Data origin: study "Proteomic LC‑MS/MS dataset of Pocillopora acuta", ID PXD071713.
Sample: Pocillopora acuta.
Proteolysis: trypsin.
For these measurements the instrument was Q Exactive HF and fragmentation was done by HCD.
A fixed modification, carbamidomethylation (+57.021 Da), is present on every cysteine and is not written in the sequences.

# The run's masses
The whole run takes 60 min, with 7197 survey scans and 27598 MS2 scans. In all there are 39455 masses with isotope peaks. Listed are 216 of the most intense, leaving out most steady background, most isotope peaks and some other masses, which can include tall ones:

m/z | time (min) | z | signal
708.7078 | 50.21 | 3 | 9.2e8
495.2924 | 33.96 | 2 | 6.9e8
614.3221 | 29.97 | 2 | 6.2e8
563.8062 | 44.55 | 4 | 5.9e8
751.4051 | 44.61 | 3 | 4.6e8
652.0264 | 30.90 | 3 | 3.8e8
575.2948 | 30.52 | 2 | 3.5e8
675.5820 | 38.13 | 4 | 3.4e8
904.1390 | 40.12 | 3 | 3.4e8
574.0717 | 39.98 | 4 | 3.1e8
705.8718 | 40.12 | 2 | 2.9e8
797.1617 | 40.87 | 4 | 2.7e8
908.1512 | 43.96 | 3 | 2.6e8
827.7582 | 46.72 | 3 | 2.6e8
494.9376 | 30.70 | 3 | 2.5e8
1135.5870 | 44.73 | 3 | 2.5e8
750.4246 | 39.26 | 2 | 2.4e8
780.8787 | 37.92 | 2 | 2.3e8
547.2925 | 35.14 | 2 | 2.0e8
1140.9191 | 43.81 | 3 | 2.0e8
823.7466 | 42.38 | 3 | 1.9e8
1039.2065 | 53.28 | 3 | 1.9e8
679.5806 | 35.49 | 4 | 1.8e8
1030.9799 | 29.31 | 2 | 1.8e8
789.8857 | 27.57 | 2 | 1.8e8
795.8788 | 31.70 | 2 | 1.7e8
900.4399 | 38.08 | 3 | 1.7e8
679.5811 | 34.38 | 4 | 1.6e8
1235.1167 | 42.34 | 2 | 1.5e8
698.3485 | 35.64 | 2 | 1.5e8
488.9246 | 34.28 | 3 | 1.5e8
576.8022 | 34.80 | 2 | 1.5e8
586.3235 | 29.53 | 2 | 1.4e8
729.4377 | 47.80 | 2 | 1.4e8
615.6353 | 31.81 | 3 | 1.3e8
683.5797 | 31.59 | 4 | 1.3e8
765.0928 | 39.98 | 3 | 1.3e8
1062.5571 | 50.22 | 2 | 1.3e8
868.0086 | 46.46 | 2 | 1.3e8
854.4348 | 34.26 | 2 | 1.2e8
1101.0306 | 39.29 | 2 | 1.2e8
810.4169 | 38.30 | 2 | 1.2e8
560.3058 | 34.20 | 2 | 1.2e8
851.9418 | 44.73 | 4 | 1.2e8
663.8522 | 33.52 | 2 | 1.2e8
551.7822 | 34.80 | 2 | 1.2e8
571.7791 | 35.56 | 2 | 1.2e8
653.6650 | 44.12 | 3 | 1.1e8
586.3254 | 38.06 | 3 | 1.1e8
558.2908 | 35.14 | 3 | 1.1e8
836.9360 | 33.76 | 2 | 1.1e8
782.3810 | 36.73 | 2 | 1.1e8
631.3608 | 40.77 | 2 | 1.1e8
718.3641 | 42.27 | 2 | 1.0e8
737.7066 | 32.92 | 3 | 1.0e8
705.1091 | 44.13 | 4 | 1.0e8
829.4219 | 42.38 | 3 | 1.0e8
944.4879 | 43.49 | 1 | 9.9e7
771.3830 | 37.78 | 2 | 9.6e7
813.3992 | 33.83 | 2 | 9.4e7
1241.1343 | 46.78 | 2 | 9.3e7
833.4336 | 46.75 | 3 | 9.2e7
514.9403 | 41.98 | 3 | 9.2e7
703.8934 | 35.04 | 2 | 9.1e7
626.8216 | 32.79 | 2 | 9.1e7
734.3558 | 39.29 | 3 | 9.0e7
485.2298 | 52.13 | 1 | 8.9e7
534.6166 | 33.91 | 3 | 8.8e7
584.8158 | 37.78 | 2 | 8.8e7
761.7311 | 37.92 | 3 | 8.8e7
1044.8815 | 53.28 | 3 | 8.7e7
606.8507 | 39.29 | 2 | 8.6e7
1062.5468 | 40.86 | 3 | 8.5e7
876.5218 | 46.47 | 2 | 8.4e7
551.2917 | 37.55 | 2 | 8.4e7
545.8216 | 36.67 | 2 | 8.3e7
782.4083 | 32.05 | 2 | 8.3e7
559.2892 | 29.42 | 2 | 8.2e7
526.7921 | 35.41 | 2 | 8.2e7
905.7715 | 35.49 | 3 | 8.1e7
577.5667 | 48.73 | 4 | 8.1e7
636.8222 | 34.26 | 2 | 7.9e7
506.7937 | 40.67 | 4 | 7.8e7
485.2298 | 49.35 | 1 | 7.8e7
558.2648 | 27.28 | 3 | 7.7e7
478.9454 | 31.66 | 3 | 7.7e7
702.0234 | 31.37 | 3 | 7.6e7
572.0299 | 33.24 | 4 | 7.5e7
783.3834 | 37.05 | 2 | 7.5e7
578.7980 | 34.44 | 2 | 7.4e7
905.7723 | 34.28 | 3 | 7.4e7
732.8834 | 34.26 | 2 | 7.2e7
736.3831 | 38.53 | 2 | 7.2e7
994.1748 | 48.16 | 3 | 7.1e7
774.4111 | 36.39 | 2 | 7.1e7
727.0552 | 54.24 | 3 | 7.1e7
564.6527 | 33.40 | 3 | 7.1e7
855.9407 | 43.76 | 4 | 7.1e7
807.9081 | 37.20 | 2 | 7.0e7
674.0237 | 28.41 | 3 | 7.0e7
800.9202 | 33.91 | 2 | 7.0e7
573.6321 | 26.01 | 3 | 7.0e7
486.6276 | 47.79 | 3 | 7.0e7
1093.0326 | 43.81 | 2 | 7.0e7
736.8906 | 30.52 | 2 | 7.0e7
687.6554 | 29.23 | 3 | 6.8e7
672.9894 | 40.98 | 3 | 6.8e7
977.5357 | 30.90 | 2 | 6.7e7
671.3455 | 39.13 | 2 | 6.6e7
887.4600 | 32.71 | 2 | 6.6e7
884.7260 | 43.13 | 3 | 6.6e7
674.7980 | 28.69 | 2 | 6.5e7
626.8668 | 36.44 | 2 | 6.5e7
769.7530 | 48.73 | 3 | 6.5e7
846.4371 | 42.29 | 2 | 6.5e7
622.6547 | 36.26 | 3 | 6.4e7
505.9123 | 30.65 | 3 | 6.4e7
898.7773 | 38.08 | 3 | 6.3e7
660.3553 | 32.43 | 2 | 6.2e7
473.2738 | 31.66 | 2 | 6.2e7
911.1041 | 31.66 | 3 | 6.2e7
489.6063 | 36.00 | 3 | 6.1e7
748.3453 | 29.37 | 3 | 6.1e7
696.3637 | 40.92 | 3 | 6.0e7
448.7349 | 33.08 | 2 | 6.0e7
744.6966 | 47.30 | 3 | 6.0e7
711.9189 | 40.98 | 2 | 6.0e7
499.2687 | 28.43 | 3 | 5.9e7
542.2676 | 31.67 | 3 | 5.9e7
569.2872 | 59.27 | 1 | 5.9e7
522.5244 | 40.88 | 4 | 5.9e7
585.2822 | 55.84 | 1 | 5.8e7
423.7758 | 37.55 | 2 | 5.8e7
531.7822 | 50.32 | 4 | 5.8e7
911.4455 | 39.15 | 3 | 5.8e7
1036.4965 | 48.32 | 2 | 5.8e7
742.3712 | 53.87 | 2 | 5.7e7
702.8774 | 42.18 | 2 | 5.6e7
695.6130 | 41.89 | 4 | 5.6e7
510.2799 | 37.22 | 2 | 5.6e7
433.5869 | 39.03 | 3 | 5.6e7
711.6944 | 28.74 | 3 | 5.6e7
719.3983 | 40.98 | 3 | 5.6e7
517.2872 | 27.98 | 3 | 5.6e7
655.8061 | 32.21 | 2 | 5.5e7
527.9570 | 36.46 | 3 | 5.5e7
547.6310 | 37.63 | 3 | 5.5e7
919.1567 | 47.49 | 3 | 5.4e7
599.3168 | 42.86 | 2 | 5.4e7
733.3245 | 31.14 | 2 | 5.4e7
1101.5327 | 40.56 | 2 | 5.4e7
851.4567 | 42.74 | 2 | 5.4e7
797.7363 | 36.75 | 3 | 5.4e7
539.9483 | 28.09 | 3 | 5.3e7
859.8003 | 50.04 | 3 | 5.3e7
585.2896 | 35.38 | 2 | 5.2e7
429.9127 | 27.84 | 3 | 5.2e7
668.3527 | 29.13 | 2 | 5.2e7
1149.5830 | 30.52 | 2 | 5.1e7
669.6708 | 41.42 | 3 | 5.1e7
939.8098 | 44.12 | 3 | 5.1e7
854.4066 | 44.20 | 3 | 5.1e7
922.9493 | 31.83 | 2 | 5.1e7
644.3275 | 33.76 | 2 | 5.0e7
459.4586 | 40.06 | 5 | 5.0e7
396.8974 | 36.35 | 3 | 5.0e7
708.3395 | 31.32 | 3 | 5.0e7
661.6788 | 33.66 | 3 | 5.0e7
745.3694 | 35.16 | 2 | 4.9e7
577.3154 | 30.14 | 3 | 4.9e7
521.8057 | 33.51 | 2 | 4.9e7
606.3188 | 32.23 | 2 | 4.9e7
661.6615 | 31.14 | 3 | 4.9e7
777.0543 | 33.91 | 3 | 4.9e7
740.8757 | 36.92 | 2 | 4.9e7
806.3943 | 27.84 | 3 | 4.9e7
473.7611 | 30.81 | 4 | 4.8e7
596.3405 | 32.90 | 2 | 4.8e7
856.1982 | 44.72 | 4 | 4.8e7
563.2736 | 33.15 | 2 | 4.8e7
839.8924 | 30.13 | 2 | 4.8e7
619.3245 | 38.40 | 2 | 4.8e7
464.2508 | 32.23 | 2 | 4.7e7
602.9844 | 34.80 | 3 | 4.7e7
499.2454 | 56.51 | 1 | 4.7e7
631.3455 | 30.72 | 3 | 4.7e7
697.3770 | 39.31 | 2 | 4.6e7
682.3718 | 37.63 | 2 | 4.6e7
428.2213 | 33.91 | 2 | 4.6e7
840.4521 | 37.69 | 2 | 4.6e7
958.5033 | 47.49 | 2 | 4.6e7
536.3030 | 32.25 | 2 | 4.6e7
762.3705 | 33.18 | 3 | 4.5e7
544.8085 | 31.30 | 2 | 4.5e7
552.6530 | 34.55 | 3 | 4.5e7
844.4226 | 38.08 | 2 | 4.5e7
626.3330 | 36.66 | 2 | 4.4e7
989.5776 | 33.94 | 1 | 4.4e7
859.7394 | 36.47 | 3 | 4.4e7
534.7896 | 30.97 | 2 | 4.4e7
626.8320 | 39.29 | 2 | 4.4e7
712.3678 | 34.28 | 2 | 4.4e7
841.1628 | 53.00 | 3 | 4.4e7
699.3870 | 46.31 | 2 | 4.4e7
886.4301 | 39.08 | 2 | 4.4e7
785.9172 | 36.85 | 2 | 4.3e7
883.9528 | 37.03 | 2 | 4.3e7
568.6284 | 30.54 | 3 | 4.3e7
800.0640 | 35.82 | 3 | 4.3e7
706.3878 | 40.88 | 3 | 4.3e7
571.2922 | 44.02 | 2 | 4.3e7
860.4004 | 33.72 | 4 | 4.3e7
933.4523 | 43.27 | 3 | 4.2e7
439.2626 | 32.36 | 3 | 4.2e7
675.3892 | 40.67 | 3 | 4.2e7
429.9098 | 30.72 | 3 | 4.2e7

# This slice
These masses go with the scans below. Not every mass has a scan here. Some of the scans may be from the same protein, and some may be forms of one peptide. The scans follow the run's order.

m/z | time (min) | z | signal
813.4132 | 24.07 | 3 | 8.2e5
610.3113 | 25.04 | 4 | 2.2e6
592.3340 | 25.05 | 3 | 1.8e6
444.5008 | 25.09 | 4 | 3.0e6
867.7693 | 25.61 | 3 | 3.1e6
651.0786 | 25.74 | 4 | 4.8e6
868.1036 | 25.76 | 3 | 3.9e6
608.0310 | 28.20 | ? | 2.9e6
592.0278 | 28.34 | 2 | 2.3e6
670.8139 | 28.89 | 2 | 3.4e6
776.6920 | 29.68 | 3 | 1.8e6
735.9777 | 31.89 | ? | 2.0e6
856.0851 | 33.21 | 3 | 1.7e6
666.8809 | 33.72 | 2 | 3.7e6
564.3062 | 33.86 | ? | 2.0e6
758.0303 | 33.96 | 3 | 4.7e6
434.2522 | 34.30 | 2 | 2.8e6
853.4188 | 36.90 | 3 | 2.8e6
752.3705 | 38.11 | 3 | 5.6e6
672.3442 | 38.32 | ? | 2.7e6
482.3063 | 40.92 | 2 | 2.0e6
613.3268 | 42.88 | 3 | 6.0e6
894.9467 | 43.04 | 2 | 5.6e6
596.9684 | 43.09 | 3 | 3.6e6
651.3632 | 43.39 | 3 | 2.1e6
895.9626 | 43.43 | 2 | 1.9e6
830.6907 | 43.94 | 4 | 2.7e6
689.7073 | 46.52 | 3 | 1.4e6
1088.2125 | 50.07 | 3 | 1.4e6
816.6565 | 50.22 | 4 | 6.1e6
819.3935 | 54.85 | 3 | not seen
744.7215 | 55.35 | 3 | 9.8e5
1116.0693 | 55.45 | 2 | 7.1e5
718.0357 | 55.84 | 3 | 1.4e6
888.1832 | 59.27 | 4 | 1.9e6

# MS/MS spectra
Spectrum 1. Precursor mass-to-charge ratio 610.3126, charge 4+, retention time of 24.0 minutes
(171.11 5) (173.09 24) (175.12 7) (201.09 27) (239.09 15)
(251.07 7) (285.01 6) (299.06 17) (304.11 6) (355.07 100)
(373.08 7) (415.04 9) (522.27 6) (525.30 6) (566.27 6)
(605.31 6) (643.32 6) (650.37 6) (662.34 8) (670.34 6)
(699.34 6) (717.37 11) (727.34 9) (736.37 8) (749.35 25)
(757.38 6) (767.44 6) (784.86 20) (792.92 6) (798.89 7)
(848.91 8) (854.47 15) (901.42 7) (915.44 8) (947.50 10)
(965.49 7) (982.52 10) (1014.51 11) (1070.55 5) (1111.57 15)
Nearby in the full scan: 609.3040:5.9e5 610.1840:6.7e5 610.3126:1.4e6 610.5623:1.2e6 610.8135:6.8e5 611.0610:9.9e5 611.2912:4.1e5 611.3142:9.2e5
What each peak is: 201.09: b2; 173.09: a2; 1111.57: y9; 854.47: y7; 947.50: y16++; 982.52: y8; 965.49: y8-NH3; 670.34: PSKDEI internal; 767.44: y6; 525.30: y4
Leading candidate: AEVASSPSKDEIIEQSELSYKK [strong, 90%]
Protein: 14-3-3 domain-containing protein (pdam_00009441, A0A3M6TGC9, Pocillopora damicornis)

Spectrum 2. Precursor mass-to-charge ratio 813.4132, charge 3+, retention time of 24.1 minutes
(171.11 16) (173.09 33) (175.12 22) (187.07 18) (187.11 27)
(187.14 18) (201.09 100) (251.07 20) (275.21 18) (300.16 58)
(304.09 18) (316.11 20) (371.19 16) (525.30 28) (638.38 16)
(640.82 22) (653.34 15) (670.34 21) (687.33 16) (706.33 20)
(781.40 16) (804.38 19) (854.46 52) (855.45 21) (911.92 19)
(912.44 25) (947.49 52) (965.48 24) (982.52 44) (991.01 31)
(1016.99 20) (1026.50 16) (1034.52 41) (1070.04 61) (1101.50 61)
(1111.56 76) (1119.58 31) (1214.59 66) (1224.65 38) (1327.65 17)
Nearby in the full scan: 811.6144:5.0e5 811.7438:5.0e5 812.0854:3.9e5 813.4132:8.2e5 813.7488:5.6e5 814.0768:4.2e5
Same neutral mass as scan 1, at another charge and at about the same time. The peaks in common include scan 1's b2, y4, y7, y8, y9 and y16++.
What each peak is: 201.09: b2; 1111.56: y9; 1214.59: b12; 1070.04: y19++; 1101.50: b11; 300.16: b3; 947.49: y16++; 854.46: y7; 982.52: y8; 1034.52: y18++; 1224.65: y10; 173.09: a2; 1119.58: y20++; 991.01: y17++; 525.30: y4; 965.48: y8-NH3; 670.34: PSKDEI internal; 855.45: y14++; 275.21: y2; 638.38: y5; 371.19: b4; 171.11: VA internal
Leading candidate: AEVASSPSKDEIIEQSELSYKK [very strong, 99%]
Protein: 14-3-3 domain-containing protein (pdam_00009441, A0A3M6TGC9, Pocillopora damicornis)

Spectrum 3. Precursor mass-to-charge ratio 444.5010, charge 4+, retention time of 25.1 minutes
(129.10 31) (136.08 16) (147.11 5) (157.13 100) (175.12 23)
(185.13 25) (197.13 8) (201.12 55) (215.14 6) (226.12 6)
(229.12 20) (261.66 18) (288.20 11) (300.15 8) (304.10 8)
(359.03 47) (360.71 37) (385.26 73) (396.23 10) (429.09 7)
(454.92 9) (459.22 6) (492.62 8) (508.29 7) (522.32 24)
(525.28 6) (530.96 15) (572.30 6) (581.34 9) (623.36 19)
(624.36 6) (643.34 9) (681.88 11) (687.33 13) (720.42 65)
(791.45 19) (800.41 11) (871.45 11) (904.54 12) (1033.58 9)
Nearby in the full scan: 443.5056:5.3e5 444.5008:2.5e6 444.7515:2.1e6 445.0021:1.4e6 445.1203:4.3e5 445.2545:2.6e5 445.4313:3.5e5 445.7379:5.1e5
What each peak is: 157.13: a2; 385.26: y3; 720.42: y6; 201.12: LS internal; 360.71: y6++; 185.13: b2; 522.32: y4; 175.12: y1; 229.12: LD internal; 623.36: y5; 791.45: y7; 261.66: y4++; 530.96: y14+++; 904.54: y8; 871.45: b8; 288.20: y2; 681.88: y12++; 396.23: y7++; 454.92: y12+++; 581.34: y10++; 1033.58: y9; 300.15: b3; 492.62: y13+++; 459.22: SNKE internal
Leading candidate: ALDLSNKELAPTHPIR [very strong, 99%]
Protein: 14-3-3 domain-containing protein (pdam_00009441, A0A3M6TGC9, Pocillopora damicornis)

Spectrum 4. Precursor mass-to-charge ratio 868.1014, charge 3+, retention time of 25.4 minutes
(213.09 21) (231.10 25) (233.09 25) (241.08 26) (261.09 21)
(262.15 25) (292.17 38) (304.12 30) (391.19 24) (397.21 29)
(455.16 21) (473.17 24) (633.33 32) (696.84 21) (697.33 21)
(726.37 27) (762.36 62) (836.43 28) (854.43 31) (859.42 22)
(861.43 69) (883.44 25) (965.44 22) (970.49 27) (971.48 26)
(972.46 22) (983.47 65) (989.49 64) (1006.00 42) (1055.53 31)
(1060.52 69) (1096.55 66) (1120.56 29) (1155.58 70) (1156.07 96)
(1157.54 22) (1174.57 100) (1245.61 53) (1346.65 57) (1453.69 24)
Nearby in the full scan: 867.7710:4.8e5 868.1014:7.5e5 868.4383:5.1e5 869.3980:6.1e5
What each peak is: 1155.58: y21++; 1096.55: y9; 983.47: y8; 1245.61: b12-H2O; 1006.00: y18++; 292.17: b2; 1055.53: y19++; 854.43: y7; 397.21: y3; 836.43: b8; 970.49: y17++; 726.37: y6; 883.44: y15++; 1453.69: y12; 965.44: y8-H2O; 697.33: b13++ isotope; 696.84: b13++
Leading candidate: YKAEVASSPSKDEIIEQSELSYK at M+1 [very strong, 99%]
Protein: 14-3-3 domain-containing protein (pdam_00009441, A0A3M6TGC9, Pocillopora damicornis)

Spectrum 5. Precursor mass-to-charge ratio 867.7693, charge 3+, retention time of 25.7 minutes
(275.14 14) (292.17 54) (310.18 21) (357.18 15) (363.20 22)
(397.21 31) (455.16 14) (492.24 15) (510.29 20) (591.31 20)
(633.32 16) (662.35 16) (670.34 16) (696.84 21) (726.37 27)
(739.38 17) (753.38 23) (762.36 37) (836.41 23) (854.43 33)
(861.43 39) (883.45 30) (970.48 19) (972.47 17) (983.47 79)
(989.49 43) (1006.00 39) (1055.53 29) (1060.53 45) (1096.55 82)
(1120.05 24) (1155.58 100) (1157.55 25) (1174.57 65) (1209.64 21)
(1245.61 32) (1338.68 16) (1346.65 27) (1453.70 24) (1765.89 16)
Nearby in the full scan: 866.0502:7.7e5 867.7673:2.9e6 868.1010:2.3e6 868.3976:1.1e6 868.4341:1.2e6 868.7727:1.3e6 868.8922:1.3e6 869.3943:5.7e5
What each peak is: 1155.58: y21++; 1096.55: y9; 983.47: y8; 292.17: b2; 1006.00: y18++; 854.43: y7; 1245.61: b12-H2O; 397.21: y3; 883.45: y15++; 1055.53: y19++; 726.37: y6; 1120.05: y20++; 1453.70: y12; 753.38: b14++; 836.41: b8; 363.20: b3; 696.84: b13++; 310.18: y2; 1209.64: y10; 591.31: b5; 510.29: y4; 970.48: y17++; 1765.89: y15; 662.35: b6; 670.34: PSKDEI internal; 1338.68: y11; 492.24: b4; 275.14: b2-NH3
Leading candidate: YKAEVASSPSKDEIIEQSELSYK [very strong, 99%]
Protein: 14-3-3 domain-containing protein (pdam_00009441, A0A3M6TGC9, Pocillopora damicornis)
Likely interfering peptide: EMETANAQVEELESR, 2+, precursor 868.39. Ions: 633.32: y5; 762.36: y6; 861.43: y7; 989.49: y8; 1060.53: y9; 1174.57: y10; 1346.65: y12

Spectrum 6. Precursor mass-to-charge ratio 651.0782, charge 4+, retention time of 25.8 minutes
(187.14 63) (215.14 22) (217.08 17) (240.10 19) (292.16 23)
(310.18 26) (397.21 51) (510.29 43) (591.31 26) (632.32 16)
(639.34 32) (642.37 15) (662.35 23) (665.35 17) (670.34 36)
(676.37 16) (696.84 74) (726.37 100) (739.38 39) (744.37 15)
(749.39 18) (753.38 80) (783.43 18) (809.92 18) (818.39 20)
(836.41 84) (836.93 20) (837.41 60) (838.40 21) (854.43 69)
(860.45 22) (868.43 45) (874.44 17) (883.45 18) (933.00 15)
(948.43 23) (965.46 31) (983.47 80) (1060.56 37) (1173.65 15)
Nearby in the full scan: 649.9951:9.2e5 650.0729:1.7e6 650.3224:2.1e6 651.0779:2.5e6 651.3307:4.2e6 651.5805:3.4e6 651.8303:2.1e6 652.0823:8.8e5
Same neutral mass as scan 5, in a different charge state and at about the same time. Recurring here: that scan's b14++, y2, y3, y4, y6, y7, y8 and y15++.
What each peak is: 726.37: y6; 836.41: b8; 753.38: b14++; 983.47: y8; 696.84: b13++; 854.43: y7; 837.41: y7-NH3; 397.21: y3; 510.29: y4; 670.34: PSKDEI internal; 639.34: y5; 965.46: y8-H2O; 310.18: y2; 591.31: b5; 292.16: b2; 662.35: b6; 883.45: y15++; 809.92: b15++; 749.39: b7; 217.08: SE internal; 874.44: b16++; 632.32: b12++; 744.37: b14-H2O++
Leading candidate: YKAEVASSPSKDEIIEQSELSYK [very strong, 99%]
Protein: 14-3-3 domain-containing protein (pdam_00009441, A0A3M6TGC9, Pocillopora damicornis)

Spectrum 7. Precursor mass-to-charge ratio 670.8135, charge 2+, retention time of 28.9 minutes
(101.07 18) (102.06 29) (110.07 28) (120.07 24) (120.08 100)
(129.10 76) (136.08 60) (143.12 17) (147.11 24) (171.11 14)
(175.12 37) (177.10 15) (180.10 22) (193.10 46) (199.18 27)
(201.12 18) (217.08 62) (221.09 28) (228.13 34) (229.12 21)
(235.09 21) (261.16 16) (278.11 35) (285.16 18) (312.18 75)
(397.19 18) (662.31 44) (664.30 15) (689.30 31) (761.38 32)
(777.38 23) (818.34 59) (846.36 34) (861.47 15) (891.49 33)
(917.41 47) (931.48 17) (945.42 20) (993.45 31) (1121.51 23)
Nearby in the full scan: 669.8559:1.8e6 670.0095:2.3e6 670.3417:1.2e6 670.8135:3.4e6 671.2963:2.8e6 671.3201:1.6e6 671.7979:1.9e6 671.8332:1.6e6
What each peak is: 120.08: immonium F; 217.08: y2-H2O; 662.31: parent-NH3++; 993.45: b9; 102.06: y1-H2O; 120.07: y1; 777.38: b7; 235.09: y2; 664.30: b6
Leading candidate: KAFDDSISELDT [strong, 90%]
Protein: 14-3-3 domain-containing protein (pdam_00009441, A0A3M6TGC9, Pocillopora damicornis)

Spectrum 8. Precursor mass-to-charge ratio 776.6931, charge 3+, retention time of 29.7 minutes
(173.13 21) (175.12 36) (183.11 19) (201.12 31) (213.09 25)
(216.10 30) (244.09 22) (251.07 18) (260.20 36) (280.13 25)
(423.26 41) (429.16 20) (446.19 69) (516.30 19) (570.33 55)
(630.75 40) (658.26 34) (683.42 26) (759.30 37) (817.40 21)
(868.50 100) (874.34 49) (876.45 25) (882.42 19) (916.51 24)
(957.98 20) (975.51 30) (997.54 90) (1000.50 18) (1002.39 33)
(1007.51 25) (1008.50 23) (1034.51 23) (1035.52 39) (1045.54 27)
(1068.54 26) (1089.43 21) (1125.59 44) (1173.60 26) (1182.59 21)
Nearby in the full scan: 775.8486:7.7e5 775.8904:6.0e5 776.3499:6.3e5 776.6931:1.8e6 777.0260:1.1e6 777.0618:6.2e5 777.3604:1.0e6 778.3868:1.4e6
What each peak is: 868.50: y7; 997.54: y8; 446.19: b4; 570.33: y4; 874.34: b8; 1125.59: y10; 423.26: y3; 630.75: b12++; 759.30: b7; 260.20: y2; 658.26: b6; 1002.39: b9; 216.10: QS internal; 683.42: y5; 213.09: DP internal; 244.09: DQ internal; 1089.43: b10; 429.16: b4-NH3
Leading candidate: KSDDPDTDQSNGAEGQIFYLK [very strong, 99%]
Protein: 14-3-3 domain-containing protein (pdam_00009441, A0A3M6TGC9, Pocillopora damicornis)

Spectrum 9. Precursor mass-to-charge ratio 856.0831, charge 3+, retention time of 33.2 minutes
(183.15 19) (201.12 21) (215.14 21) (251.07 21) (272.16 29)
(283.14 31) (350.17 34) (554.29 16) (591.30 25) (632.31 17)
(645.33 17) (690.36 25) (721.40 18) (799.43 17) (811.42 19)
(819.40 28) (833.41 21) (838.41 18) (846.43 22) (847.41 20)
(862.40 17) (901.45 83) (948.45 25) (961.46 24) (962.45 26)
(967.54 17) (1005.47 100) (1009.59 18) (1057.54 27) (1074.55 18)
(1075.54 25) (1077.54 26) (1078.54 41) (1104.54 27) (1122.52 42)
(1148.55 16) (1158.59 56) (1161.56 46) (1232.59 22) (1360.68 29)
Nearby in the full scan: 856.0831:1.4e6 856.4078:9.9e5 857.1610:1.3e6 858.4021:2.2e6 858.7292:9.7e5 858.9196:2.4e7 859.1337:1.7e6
What each peak is: 1005.47: y9; 1161.56: y11; 272.16: b3; 819.40: y7; 1104.54: y10; 690.36: y6; 591.30: y5; 948.45: y8; 1232.59: y12; 645.33: b6-H2O
Leading candidate: VATYDLKPEMNAAGVGEEVCNAVK at M+1 [strong, 85%]; VATYDLKPEMN[Deamidated]AAGVGEEVCNAVK [very weak, 5%]
Protein: 2,3-bisphosphoglycerate-independent phosphoglycerate mutase (pdam_00002214, A0A3M6U1D8, Pocillopora damicornis)

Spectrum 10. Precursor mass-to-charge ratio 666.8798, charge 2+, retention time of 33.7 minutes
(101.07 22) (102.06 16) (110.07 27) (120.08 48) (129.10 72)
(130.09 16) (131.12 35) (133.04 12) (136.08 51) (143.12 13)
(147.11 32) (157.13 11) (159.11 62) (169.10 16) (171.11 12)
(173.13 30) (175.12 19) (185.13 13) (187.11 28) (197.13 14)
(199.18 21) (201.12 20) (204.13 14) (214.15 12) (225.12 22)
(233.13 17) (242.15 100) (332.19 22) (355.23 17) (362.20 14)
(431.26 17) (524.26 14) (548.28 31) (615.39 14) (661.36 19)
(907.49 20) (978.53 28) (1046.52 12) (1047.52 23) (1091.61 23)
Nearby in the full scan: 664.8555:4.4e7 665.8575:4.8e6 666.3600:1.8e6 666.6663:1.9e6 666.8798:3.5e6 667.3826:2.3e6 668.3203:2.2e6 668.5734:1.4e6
What each peak is: 242.15: b2; 129.10: y1-H2O; 136.08: immonium Y; 147.11: y1; 187.11: y2-NH3; 978.53: y9; 1091.61: y10; 332.19: y3; 101.07: immonium Q; 225.12: b2-NH3; 907.49: y8; 431.26: y4; 355.23: b3; 102.06: immonium E; 130.09: y1-NH3; 204.13: y2; 615.39: y6; 185.13: IA internal; 214.15: a2; 157.13: IA-CO internal
Leading candidate: IQIAYEALVQGK [very strong, 99%]
Protein: 2,3-bisphosphoglycerate-independent phosphoglycerate mutase (pdam_00002214, A0A3M6U1D8, Pocillopora damicornis)

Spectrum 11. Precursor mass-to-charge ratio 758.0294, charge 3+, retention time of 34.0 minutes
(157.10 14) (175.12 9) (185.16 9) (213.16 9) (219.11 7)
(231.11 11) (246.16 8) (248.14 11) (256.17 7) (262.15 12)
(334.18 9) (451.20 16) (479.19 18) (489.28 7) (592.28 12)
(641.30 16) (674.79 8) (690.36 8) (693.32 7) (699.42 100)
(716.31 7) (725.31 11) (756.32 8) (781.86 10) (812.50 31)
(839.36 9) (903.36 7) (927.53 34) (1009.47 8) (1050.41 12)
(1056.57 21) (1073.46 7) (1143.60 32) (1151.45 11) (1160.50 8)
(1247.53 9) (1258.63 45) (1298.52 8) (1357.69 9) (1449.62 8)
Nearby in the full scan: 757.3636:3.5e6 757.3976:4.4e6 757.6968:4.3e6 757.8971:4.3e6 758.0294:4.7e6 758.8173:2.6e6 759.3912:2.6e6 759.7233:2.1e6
What each peak is: 479.19: b4-NH3; 641.30: y5; 592.28: b5-NH3; 725.31: y13++; 248.14: a2; 781.86: y14++; 175.12: y1; 839.36: y7-CH4SO; 334.18: GYL internal; 1247.53: y11; 690.36: b6-H2O; 1009.47: y9-CH4SO; 246.16: y2; 756.32: y6; 1160.50: y10; 1449.62: y13; 674.79: y12++; 716.31: y13-H2O++; 903.36: y7; 1073.46: y9; 693.32: y13-CH4SO++
Leading candidate: QFGYLVITTSSGIM[Oxidation]DHEEAR at M+2 [strong, 95%]
Protein: 40S ribosomal protein S15a (pdam_00000557, A0A3M6TYB3, Pocillopora damicornis)

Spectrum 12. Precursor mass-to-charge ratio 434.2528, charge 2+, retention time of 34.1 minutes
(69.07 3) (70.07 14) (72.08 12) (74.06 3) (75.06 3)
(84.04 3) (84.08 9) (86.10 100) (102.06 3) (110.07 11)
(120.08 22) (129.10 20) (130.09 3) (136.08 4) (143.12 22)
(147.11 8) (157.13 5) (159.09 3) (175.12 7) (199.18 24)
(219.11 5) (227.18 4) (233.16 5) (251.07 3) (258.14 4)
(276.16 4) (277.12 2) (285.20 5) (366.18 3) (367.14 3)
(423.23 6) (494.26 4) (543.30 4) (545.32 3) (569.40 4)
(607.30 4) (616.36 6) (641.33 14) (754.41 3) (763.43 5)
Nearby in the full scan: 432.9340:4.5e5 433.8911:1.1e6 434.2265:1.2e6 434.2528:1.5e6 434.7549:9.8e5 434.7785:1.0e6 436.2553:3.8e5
What each peak is: 86.10: immonium L/I; 199.18: a2; 120.08: immonium F; 129.10: y1-H2O; 641.33: y5; 84.08: immonium K-NH3; 147.11: y1; 423.23: y3; 219.11: FA internal; 227.18: b2; 494.26: y4; 258.14: y2-H2O; 276.16: y2; 130.09: y1-NH3; 84.04: immonium E-H2O; 102.06: immonium E; 754.41: y6; 366.18: FAF internal; 277.12: FE internal
Leading candidate: IIFAFEK [very strong, 99%]
Protein: AP-1 complex subunit gamma (pdam_00004802, A0A3M6U9S4, Pocillopora damicornis)

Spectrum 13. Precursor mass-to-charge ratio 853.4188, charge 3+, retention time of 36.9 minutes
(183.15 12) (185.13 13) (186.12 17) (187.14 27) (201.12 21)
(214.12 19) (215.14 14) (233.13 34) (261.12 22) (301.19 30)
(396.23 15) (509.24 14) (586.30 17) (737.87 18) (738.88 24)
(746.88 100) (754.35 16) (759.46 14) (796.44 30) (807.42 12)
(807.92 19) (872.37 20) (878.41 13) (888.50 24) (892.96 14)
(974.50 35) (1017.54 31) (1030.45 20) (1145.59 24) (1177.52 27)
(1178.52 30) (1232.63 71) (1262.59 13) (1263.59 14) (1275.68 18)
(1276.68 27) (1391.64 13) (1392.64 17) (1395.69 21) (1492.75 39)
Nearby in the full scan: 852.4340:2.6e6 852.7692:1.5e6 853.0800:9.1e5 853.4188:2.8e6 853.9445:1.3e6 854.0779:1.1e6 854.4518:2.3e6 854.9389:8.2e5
What each peak is: no ion series assigned
Leading candidate: unassigned

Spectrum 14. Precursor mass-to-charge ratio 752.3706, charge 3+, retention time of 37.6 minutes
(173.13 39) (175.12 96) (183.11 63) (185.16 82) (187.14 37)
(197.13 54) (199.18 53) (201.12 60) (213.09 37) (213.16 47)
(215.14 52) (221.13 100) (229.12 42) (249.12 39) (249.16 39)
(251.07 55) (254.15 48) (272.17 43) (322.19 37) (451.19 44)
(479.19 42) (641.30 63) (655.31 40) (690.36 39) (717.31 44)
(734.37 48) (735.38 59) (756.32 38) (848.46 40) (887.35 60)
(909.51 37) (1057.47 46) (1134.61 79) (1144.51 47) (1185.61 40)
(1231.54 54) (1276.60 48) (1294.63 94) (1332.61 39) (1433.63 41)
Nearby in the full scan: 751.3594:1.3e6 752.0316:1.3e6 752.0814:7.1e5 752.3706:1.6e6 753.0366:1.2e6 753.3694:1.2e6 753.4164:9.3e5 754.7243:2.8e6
What each peak is: 175.12: y1; 641.30: y5; 887.35: y7; 1231.54: y11; 1144.51: y10; 1057.47: y9; 717.31: y13++; 479.19: b4-NH3; 1433.63: y13; 690.36: b6-H2O; 756.32: y6
Leading candidate: QFGYLVITTSSGIMDHEEAR at M+1 [strong, 90%]
Protein: 40S ribosomal protein S15a (pdam_00000557, A0A3M6TYB3, Pocillopora damicornis)

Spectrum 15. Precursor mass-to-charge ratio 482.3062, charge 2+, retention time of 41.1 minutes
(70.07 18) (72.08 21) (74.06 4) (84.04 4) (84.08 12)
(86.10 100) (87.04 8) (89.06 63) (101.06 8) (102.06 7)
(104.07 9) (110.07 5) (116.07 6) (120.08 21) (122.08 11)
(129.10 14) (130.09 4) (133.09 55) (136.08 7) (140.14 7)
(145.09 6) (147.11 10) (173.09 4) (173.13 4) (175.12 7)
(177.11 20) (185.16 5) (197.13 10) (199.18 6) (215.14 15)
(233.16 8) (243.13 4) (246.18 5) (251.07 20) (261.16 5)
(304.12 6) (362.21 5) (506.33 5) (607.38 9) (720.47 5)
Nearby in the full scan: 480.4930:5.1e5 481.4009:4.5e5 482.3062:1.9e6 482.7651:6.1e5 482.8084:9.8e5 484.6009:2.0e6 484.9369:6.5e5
What each peak is: 86.10: immonium L/I; 120.08: immonium F; 72.08: immonium V; 215.14: a2; 129.10: y1-H2O; 84.08: immonium K-NH3; 147.11: y1; 607.38: y5; 102.06: a1; 246.18: y2; 720.47: y6; 362.21: LTF internal; 506.33: y4; 84.04: immonium E-H2O; 130.09: y1-NH3; 74.06: immonium T; 243.13: b2
Leading candidate: ELLTFLVK at M+1 [moderate, 75%]
Protein: AP-1 complex subunit gamma (pdam_00004802, A0A3M6U9S4, Pocillopora damicornis), if the peptide is right

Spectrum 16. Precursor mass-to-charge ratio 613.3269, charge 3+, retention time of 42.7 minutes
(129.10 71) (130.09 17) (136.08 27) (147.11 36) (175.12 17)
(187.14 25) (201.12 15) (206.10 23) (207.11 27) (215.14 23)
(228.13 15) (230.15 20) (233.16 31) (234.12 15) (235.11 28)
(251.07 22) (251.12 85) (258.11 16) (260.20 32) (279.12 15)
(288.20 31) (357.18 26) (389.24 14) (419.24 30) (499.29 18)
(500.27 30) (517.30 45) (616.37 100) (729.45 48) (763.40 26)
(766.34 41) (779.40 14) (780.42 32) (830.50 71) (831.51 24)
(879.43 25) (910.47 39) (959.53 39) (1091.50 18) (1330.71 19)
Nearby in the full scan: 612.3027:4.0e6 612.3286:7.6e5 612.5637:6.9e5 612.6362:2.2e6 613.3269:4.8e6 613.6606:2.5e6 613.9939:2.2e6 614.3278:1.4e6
What each peak is: 616.37: y5; 251.12: a2; 129.10: y1-H2O; 830.50: y7; 729.45: y6; 517.30: y4; 766.34: b6; 959.53: y8; 147.11: y1; 260.20: y2; 500.27: y4-NH3; 357.18: VQE internal; 879.43: b7; 187.14: TL-CO internal; 215.14: TL internal; 230.15: TK internal; 1330.71: y11; 1091.50: b9-H2O; 499.29: y4-H2O; 130.09: y1-NH3; 258.11: QE internal; 279.12: b2; 228.13: VQ internal; 389.24: y3
Leading candidate: MFTKEEIETLVQEIK [very strong, 99%]
Protein: Proteasome subunit alpha type (pdam_00016066, A0A3M6TVJ9, Pocillopora damicornis)

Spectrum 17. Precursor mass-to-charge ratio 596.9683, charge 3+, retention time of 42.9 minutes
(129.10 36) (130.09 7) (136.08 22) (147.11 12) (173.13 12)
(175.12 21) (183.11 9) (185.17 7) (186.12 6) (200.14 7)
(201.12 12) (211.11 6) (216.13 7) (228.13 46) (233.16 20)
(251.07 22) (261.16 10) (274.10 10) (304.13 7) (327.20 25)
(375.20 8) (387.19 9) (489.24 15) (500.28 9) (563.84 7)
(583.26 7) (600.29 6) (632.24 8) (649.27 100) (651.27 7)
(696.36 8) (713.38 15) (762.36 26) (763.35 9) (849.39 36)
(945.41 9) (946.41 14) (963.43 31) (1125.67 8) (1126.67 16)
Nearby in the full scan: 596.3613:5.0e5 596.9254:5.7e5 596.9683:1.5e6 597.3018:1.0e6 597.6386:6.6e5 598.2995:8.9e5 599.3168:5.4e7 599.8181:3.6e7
What each peak is: 649.27: y5; 228.13: b2; 849.39: y7; 963.43: y8; 762.36: y6; 327.20: b3; 175.12: y1; 489.24: y4; 713.38: b7; 946.41: y8-NH3; 173.13: LS-CO internal; 201.12: LS internal; 274.10: SDA internal; 945.41: y8-H2O; 183.11: LS-H2O internal; 387.19: LSDA internal; 375.20: y3; 632.24: y5-NH3; 696.36: b7-NH3; 200.14: a2; 211.11: b2-NH3
Leading candidate: INVLSDALNSICNAER [very strong, 99%]
Protein: 40S ribosomal protein S15a (pdam_00000557, A0A3M6TYB3, Pocillopora damicornis)

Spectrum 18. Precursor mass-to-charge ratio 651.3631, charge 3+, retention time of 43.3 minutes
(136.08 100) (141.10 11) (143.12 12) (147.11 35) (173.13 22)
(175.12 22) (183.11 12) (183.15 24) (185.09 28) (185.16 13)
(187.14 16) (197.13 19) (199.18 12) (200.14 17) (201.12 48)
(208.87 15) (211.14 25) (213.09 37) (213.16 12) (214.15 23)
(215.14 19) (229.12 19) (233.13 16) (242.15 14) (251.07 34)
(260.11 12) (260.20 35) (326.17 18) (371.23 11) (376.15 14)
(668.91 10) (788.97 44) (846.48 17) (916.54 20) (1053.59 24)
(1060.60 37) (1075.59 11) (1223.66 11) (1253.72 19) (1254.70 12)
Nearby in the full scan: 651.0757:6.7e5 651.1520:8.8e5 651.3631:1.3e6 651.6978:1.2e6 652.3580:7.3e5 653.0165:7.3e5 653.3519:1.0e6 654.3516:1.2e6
What each peak is: 136.08: immonium Y; 788.97: y14++; 260.20: y2; 147.11: y1; 1053.59: y9; 916.54: y8; 1253.72: y11; 326.17: DPL internal; 846.48: y15++; 233.13: a2; 376.15: b3; 371.23: y3-H2O
Leading candidate: YPDPLISLHDTVVIEIK [strong, 90%]
Protein: RNA-binding S4 domain-containing protein (PMEA_00009128, A0AAU9WPY0, Pocillopora meandrina)

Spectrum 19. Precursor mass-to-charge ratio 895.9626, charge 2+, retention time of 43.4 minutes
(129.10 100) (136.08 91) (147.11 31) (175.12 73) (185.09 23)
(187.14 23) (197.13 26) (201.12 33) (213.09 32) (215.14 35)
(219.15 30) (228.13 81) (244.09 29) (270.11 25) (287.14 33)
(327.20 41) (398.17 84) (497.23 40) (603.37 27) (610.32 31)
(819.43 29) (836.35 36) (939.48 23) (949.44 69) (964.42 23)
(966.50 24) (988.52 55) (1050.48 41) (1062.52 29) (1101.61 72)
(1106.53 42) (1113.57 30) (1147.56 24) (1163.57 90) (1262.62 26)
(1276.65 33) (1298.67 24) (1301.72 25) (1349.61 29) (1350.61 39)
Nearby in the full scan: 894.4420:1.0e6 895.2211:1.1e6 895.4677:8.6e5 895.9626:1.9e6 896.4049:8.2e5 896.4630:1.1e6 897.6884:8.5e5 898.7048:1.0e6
What each peak is: 228.13: b2; 175.12: y1; 327.20: b3; 1350.61: y12 isotope; 287.14: y2-NH3; 1349.61: y12; 1147.56: y10
Leading candidate: INVLSDALNSICNAER at M+2 [weak, 50%]; INVLSDALNSICN[Deamidated]AER at M+1 [very weak, 5%]
Protein: 40S ribosomal protein S15a (pdam_00000557, A0A3M6TYB3, Pocillopora damicornis), if the peptide is right

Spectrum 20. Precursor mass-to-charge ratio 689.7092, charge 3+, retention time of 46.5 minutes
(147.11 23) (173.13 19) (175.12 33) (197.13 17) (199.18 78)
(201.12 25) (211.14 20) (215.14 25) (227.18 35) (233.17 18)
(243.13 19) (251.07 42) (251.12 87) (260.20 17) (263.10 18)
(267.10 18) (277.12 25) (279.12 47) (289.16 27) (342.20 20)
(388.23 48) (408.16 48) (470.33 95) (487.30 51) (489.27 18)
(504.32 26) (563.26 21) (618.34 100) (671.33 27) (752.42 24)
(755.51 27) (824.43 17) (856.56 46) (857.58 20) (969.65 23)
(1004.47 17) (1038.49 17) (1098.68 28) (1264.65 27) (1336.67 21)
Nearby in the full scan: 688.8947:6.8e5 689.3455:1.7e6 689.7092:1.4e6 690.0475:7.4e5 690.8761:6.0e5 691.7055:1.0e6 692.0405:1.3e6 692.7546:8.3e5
What each peak is: 618.34: y6; 199.18: a2; 487.30: y5; 388.23: y4; 227.18: b2; 175.12: y1; 289.16: y3; 1264.65: b11; 1336.67: y13; 342.20: b3; 489.27: b4
Leading candidate: IIDFIKFDTGNLAMVVGGR at M+1 [very strong, 99%]
Protein: RNA-binding S4 domain-containing protein (PMEA_00009128, A0AAU9WPY0, Pocillopora meandrina)

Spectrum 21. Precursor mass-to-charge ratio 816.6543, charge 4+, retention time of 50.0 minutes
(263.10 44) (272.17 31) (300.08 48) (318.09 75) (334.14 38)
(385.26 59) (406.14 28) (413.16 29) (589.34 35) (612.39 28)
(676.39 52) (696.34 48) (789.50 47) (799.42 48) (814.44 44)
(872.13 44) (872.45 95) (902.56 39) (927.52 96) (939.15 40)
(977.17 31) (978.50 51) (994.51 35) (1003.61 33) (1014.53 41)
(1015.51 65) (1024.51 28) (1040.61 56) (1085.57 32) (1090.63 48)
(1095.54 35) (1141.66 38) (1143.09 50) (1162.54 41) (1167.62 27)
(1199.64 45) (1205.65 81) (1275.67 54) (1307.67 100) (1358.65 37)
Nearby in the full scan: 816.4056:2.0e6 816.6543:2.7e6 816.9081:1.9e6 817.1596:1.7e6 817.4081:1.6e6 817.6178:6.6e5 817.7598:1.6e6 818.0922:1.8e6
What each peak is: 1307.67: y22++; 1205.65: y10; 318.09: DDS internal; 1015.51: y26+++; 1275.67: y22-CH4SO++; 676.39: y5; 978.50: y16++; 1143.09: y19++; 300.08: DDS-H2O internal; 1090.63: y9; 1199.64: y20++; 872.13: y22+++; 902.56: y7; 334.14: b3; 1141.66: y10-CH4SO; 1358.65: b24-H2O++; 1003.61: y8; 1085.57: y18++; 977.17: y25+++; 612.39: y5-CH4SO
Leading candidate: AFDDSISELDTLKEDSYKDSTLIM[Oxidation]QLLR at M+1 [strong, 90%]
Protein: 14-3-3 domain-containing protein (pdam_00009441, A0A3M6TGC9, Pocillopora damicornis)

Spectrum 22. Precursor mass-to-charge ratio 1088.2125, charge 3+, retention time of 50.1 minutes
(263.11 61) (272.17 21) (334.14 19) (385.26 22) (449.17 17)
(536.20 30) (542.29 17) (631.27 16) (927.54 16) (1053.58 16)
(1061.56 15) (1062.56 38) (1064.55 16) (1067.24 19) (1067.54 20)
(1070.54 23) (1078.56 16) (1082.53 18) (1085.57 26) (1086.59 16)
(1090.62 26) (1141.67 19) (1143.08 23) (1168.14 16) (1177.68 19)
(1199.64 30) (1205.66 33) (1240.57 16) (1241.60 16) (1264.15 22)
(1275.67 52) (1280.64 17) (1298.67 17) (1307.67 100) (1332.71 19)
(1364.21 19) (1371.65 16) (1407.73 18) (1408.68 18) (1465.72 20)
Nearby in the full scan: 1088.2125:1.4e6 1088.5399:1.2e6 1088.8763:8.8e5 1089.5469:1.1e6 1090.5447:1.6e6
What each peak is: 1307.67: y22++; 1275.67: y22-CH4SO++; 1205.66: y10; 536.20: b5; 1199.64: y20++; 1090.62: y9; 1085.57: y18++; 1143.08: y19++; 1264.15: y21++; 1364.21: y23++; 334.14: b3; 1141.67: y10-CH4SO; 1082.53: parent-NH3+++; 1407.73: y24++; 449.17: b4; 1298.67: y22-H2O++; 1053.58: y18-CH4SO++; 631.27: b6-H2O
Leading candidate: AFDDSISELDTLKEDSYKDSTLIM[Oxidation]QLLR [strong, 90%]
Protein: 14-3-3 domain-containing protein (pdam_00009441, A0A3M6TGC9, Pocillopora damicornis)

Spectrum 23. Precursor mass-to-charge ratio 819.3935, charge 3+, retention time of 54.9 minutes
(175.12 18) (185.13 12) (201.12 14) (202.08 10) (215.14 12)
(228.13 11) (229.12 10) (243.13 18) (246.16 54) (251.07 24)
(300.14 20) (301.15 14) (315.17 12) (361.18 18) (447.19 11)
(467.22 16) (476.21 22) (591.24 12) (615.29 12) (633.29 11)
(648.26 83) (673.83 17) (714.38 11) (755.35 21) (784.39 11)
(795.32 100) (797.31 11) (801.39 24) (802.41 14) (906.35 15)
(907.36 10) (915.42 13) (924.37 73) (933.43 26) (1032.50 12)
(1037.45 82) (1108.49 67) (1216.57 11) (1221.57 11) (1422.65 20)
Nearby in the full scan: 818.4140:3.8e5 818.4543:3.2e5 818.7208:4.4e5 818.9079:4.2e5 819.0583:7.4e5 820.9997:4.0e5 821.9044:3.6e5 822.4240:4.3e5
What each peak is: 795.32: y7; 648.26: y6; 1037.45: y9; 924.37: y8; 1108.49: y10; 246.16: y2; 933.43: b9; 476.21: y4; 1422.65: y13; 300.14: b3-H2O; 175.12: y1; 243.13: LE internal; 361.18: y3; 906.35: y8-H2O; 201.12: VT internal; 301.15: TQA internal; 915.42: b9-H2O; 591.24: y5; 215.14: LE-CO internal; 185.13: LA internal; 315.17: SNL internal; 615.29: b6-H2O; 1032.50: b10; 228.13: NL internal; 1221.57: y11; 633.29: b6; 447.19: b4; 202.08: SN internal; 229.12: VE internal
Leading candidate: MSVESVTQAVSNLALEFGDDDAR at M+2 [very strong, 99%]
Protein: Proteasome subunit alpha type (pdam_00016066, A0A3M6TVJ9, Pocillopora damicornis)

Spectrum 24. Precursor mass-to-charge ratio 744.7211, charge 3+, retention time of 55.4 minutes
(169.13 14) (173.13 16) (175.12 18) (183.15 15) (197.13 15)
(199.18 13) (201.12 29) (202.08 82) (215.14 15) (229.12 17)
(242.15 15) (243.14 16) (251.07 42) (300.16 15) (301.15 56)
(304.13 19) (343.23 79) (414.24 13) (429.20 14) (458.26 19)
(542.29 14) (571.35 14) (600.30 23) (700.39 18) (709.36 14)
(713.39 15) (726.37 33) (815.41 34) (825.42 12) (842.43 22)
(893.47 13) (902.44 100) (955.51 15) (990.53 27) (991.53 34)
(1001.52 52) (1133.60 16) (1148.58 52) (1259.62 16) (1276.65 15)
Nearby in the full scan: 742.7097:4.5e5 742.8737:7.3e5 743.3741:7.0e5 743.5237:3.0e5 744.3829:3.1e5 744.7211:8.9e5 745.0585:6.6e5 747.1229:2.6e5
What each peak is: 902.44: y8; 202.08: b2; 343.23: y3; 301.15: b3; 1148.58: y10; 1001.52: y9; 815.41: y7; 201.12: DI-CO internal; 600.30: b6; 842.43: b8; 458.26: y4; 700.39: y6; 229.12: DI internal; 1259.62: y11-NH3; 243.14: IE internal; 1276.65: y11; 242.15: LQ internal; 713.39: b7; 197.13: PV internal; 300.16: LAD internal; 215.14: IE-CO internal; 955.51: b9; 571.35: y5; 169.13: PV-CO internal; 414.24: b4
Leading candidate: SNVLADIELQFVSDELDPVK at M+1 [very strong, 99%]
Protein: SEA domain-containing protein (pdam_00004269, A0A3M6T8T6, Pocillopora damicornis)

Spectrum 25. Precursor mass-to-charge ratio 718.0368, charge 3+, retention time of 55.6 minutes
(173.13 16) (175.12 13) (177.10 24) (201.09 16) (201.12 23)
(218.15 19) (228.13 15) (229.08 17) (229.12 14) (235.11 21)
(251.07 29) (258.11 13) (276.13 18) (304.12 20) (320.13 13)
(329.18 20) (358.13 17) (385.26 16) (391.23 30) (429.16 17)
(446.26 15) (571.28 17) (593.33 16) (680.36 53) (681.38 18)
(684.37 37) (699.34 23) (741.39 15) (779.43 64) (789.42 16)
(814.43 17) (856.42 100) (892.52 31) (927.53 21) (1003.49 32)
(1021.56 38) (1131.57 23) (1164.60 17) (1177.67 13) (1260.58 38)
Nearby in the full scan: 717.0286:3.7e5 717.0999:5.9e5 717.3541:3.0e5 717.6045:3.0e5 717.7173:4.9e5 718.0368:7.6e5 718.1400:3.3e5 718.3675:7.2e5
What each peak is: 856.42: b8; 779.43: y7; 680.36: y6; 1021.56: y9; 1260.58: b11; 684.37: b6; 1003.49: b9; 892.52: y8; 201.12: y2-NH3; 235.11: SF internal; 329.18: y3-H2O; 218.15: y2; 276.13: FQ internal; 571.28: b5; 593.33: y5; 201.09: EA internal; 446.26: y4; 741.39: b7; 229.12: DL internal; 320.13: GDF internal; 258.11: QE internal
Leading candidate: ADRDLIGDFQEIVSFVEAK [very strong, 99%]
Protein: Thioredoxin-like fold domain-containing protein (pdam_00010649, A0A3M6U2P0, Pocillopora damicornis)

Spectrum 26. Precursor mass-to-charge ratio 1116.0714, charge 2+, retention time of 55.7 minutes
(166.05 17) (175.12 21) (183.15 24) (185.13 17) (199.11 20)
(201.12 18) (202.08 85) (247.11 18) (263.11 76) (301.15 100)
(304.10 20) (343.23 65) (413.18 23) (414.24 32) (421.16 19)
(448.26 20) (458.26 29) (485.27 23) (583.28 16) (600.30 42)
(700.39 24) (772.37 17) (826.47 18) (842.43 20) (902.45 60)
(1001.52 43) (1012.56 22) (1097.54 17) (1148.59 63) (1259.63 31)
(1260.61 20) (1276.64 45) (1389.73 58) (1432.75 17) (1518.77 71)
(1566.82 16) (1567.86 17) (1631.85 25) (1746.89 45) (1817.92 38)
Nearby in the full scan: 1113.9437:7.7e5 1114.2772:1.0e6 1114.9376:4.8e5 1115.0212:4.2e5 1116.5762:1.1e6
What each peak is: 301.15: b3; 202.08: b2; 1518.77: y13; 343.23: y3; 1148.59: y10; 902.45: y8; 1389.73: y12; 1276.64: y11; 1746.89: y15; 1001.52: y9; 600.30: b6; 1817.92: y16; 414.24: b4; 1259.63: y11-NH3; 458.26: y4; 1631.85: y14; 700.39: y6; 485.27: b5; 842.43: b8; 185.13: LA internal; 583.28: b6-NH3
Leading candidate: SNVLADIELQFVSDELDPVK [very strong, 99%]
Protein: SEA domain-containing protein (pdam_00004269, A0A3M6T8T6, Pocillopora damicornis)

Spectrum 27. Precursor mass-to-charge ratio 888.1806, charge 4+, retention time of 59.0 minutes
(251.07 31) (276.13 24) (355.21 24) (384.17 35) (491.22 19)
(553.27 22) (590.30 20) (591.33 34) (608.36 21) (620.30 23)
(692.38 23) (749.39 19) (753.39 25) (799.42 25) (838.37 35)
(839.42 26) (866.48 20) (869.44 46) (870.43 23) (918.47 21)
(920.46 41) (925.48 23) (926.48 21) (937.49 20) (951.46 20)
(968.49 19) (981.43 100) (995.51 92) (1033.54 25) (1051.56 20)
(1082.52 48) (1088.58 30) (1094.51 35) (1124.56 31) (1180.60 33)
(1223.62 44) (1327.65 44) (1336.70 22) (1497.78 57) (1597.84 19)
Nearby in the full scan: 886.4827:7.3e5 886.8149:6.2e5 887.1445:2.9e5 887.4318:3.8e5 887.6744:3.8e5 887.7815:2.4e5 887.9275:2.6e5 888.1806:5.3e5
What each peak is: no ion series assigned
Leading candidate: not identified

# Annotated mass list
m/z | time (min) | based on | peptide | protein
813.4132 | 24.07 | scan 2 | AEVASSPSKDEIIEQSELSYKK | 14-3-3 domain-containing protein (A0A3M6TGC9)
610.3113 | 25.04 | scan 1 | AEVASSPSKDEIIEQSELSYKK | 14-3-3 domain-containing protein (A0A3M6TGC9)
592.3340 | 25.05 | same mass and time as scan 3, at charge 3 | ALDLSNKELAPTHPIR | 14-3-3 domain-containing protein (A0A3M6TGC9)
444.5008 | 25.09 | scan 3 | ALDLSNKELAPTHPIR | 14-3-3 domain-containing protein (A0A3M6TGC9)
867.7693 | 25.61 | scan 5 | YKAEVASSPSKDEIIEQSELSYK | 14-3-3 domain-containing protein (A0A3M6TGC9)
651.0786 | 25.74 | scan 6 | YKAEVASSPSKDEIIEQSELSYK | 14-3-3 domain-containing protein (A0A3M6TGC9)
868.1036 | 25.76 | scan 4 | YKAEVASSPSKDEIIEQSELSYK at M+1 | 14-3-3 domain-containing protein (A0A3M6TGC9)
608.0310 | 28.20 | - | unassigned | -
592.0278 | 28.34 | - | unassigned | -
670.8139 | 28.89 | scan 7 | KAFDDSISELDT | 14-3-3 domain-containing protein (A0A3M6TGC9)
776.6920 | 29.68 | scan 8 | KSDDPDTDQSNGAEGQIFYLK | 14-3-3 domain-containing protein (A0A3M6TGC9)
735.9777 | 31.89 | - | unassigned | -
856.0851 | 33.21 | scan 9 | VATYDLKPEMNAAGVGEEVCNAVK at M+1 | 2,3-bisphosphoglycerate-independent phosphoglycerate mutase (A0A3M6U1D8)
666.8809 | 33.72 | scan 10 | IQIAYEALVQGK | 2,3-bisphosphoglycerate-independent phosphoglycerate mutase (A0A3M6U1D8)
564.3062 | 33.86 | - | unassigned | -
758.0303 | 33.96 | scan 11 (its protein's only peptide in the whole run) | QFGYLVITTSSGIM[Oxidation]DHEEAR at M+2 | 40S ribosomal protein S15a (A0A3M6TYB3) (rests on one peptide)
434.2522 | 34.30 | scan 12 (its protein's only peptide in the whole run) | IIFAFEK | AP-1 complex subunit gamma (A0A3M6U9S4) (rests on one peptide)
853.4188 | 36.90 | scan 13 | unassigned | -
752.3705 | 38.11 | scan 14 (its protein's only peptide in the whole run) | QFGYLVITTSSGIMDHEEAR at M+1 | 40S ribosomal protein S15a (A0A3M6TYB3) (rests on one peptide)
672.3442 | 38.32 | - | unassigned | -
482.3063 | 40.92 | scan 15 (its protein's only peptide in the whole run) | ELLTFLVK at M+1 (uncertain) | AP-1 complex subunit gamma (A0A3M6U9S4), if the peptide is right (rests on one peptide)
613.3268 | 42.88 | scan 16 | MFTKEEIETLVQEIK | Proteasome subunit alpha type (A0A3M6TVJ9)
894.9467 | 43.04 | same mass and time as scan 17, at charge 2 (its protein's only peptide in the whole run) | INVLSDALNSICNAER | 40S ribosomal protein S15a (A0A3M6TYB3) (rests on one peptide)
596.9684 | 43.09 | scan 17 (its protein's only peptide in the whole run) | INVLSDALNSICNAER | 40S ribosomal protein S15a (A0A3M6TYB3) (rests on one peptide)
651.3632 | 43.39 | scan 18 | YPDPLISLHDTVVIEIK | RNA-binding S4 domain-containing protein (A0AAU9WPY0)
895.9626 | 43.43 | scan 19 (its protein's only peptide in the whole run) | INVLSDALNSICNAER at M+2 (uncertain) | 40S ribosomal protein S15a (A0A3M6TYB3), if the peptide is right (rests on one peptide)
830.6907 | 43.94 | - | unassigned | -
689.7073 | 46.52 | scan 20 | IIDFIKFDTGNLAMVVGGR at M+1 | RNA-binding S4 domain-containing protein (A0AAU9WPY0)
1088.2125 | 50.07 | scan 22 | AFDDSISELDTLKEDSYKDSTLIM[Oxidation]QLLR | 14-3-3 domain-containing protein (A0A3M6TGC9)
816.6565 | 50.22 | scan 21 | AFDDSISELDTLKEDSYKDSTLIM[Oxidation]QLLR at M+1 | 14-3-3 domain-containing protein (A0A3M6TGC9)
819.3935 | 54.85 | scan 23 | MSVESVTQAVSNLALEFGDDDAR at M+2 | Proteasome subunit alpha type (A0A3M6TVJ9)
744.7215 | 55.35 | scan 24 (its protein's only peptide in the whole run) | SNVLADIELQFVSDELDPVK at M+1 | SEA domain-containing protein (A0A3M6T8T6) (rests on one peptide)
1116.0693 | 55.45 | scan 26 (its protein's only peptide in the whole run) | SNVLADIELQFVSDELDPVK | SEA domain-containing protein (A0A3M6T8T6) (rests on one peptide)
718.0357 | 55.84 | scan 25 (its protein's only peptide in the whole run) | ADRDLIGDFQEIVSFVEAK | Thioredoxin-like fold domain-containing protein (A0A3M6U2P0) (rests on one peptide)
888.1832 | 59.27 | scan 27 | unassigned | -

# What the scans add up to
- Scans 1, 2, 3, 4, 5, 6, 7, 8, 21 and 22: 6 peptides of 14-3-3 domain-containing protein (pdam_00009441, A0A3M6TGC9, Pocillopora damicornis). These scans cover residues 112-132, 140-179 and 206-234 of its 254 residues.
- Scans 9 and 10: 2 peptides of 2,3-bisphosphoglycerate-independent phosphoglycerate mutase (pdam_00002214, A0A3M6U1D8, Pocillopora damicornis). These scans cover residues 202-213 and 367-390 of its 496 residues.
- Scans 11, 14 and 17: 2 peptides of 40S ribosomal protein S15a (pdam_00000557, A0A3M6TYB3, Pocillopora damicornis). These scans cover residues 4-19 and 98-117 of its 130 residues. Scan 19 may belong here too.
- Scans 16 and 23: 2 peptides of Proteasome subunit alpha type (pdam_00016066, A0A3M6TVJ9, Pocillopora damicornis). These scans cover residues 107-129 and 228-242 of its 242 residues.
- Scans 18 and 20: 2 peptides of RNA-binding S4 domain-containing protein (PMEA_00009128, A0AAU9WPY0, Pocillopora meandrina). These scans cover residues 149-165 and 169-187 of its 265 residues.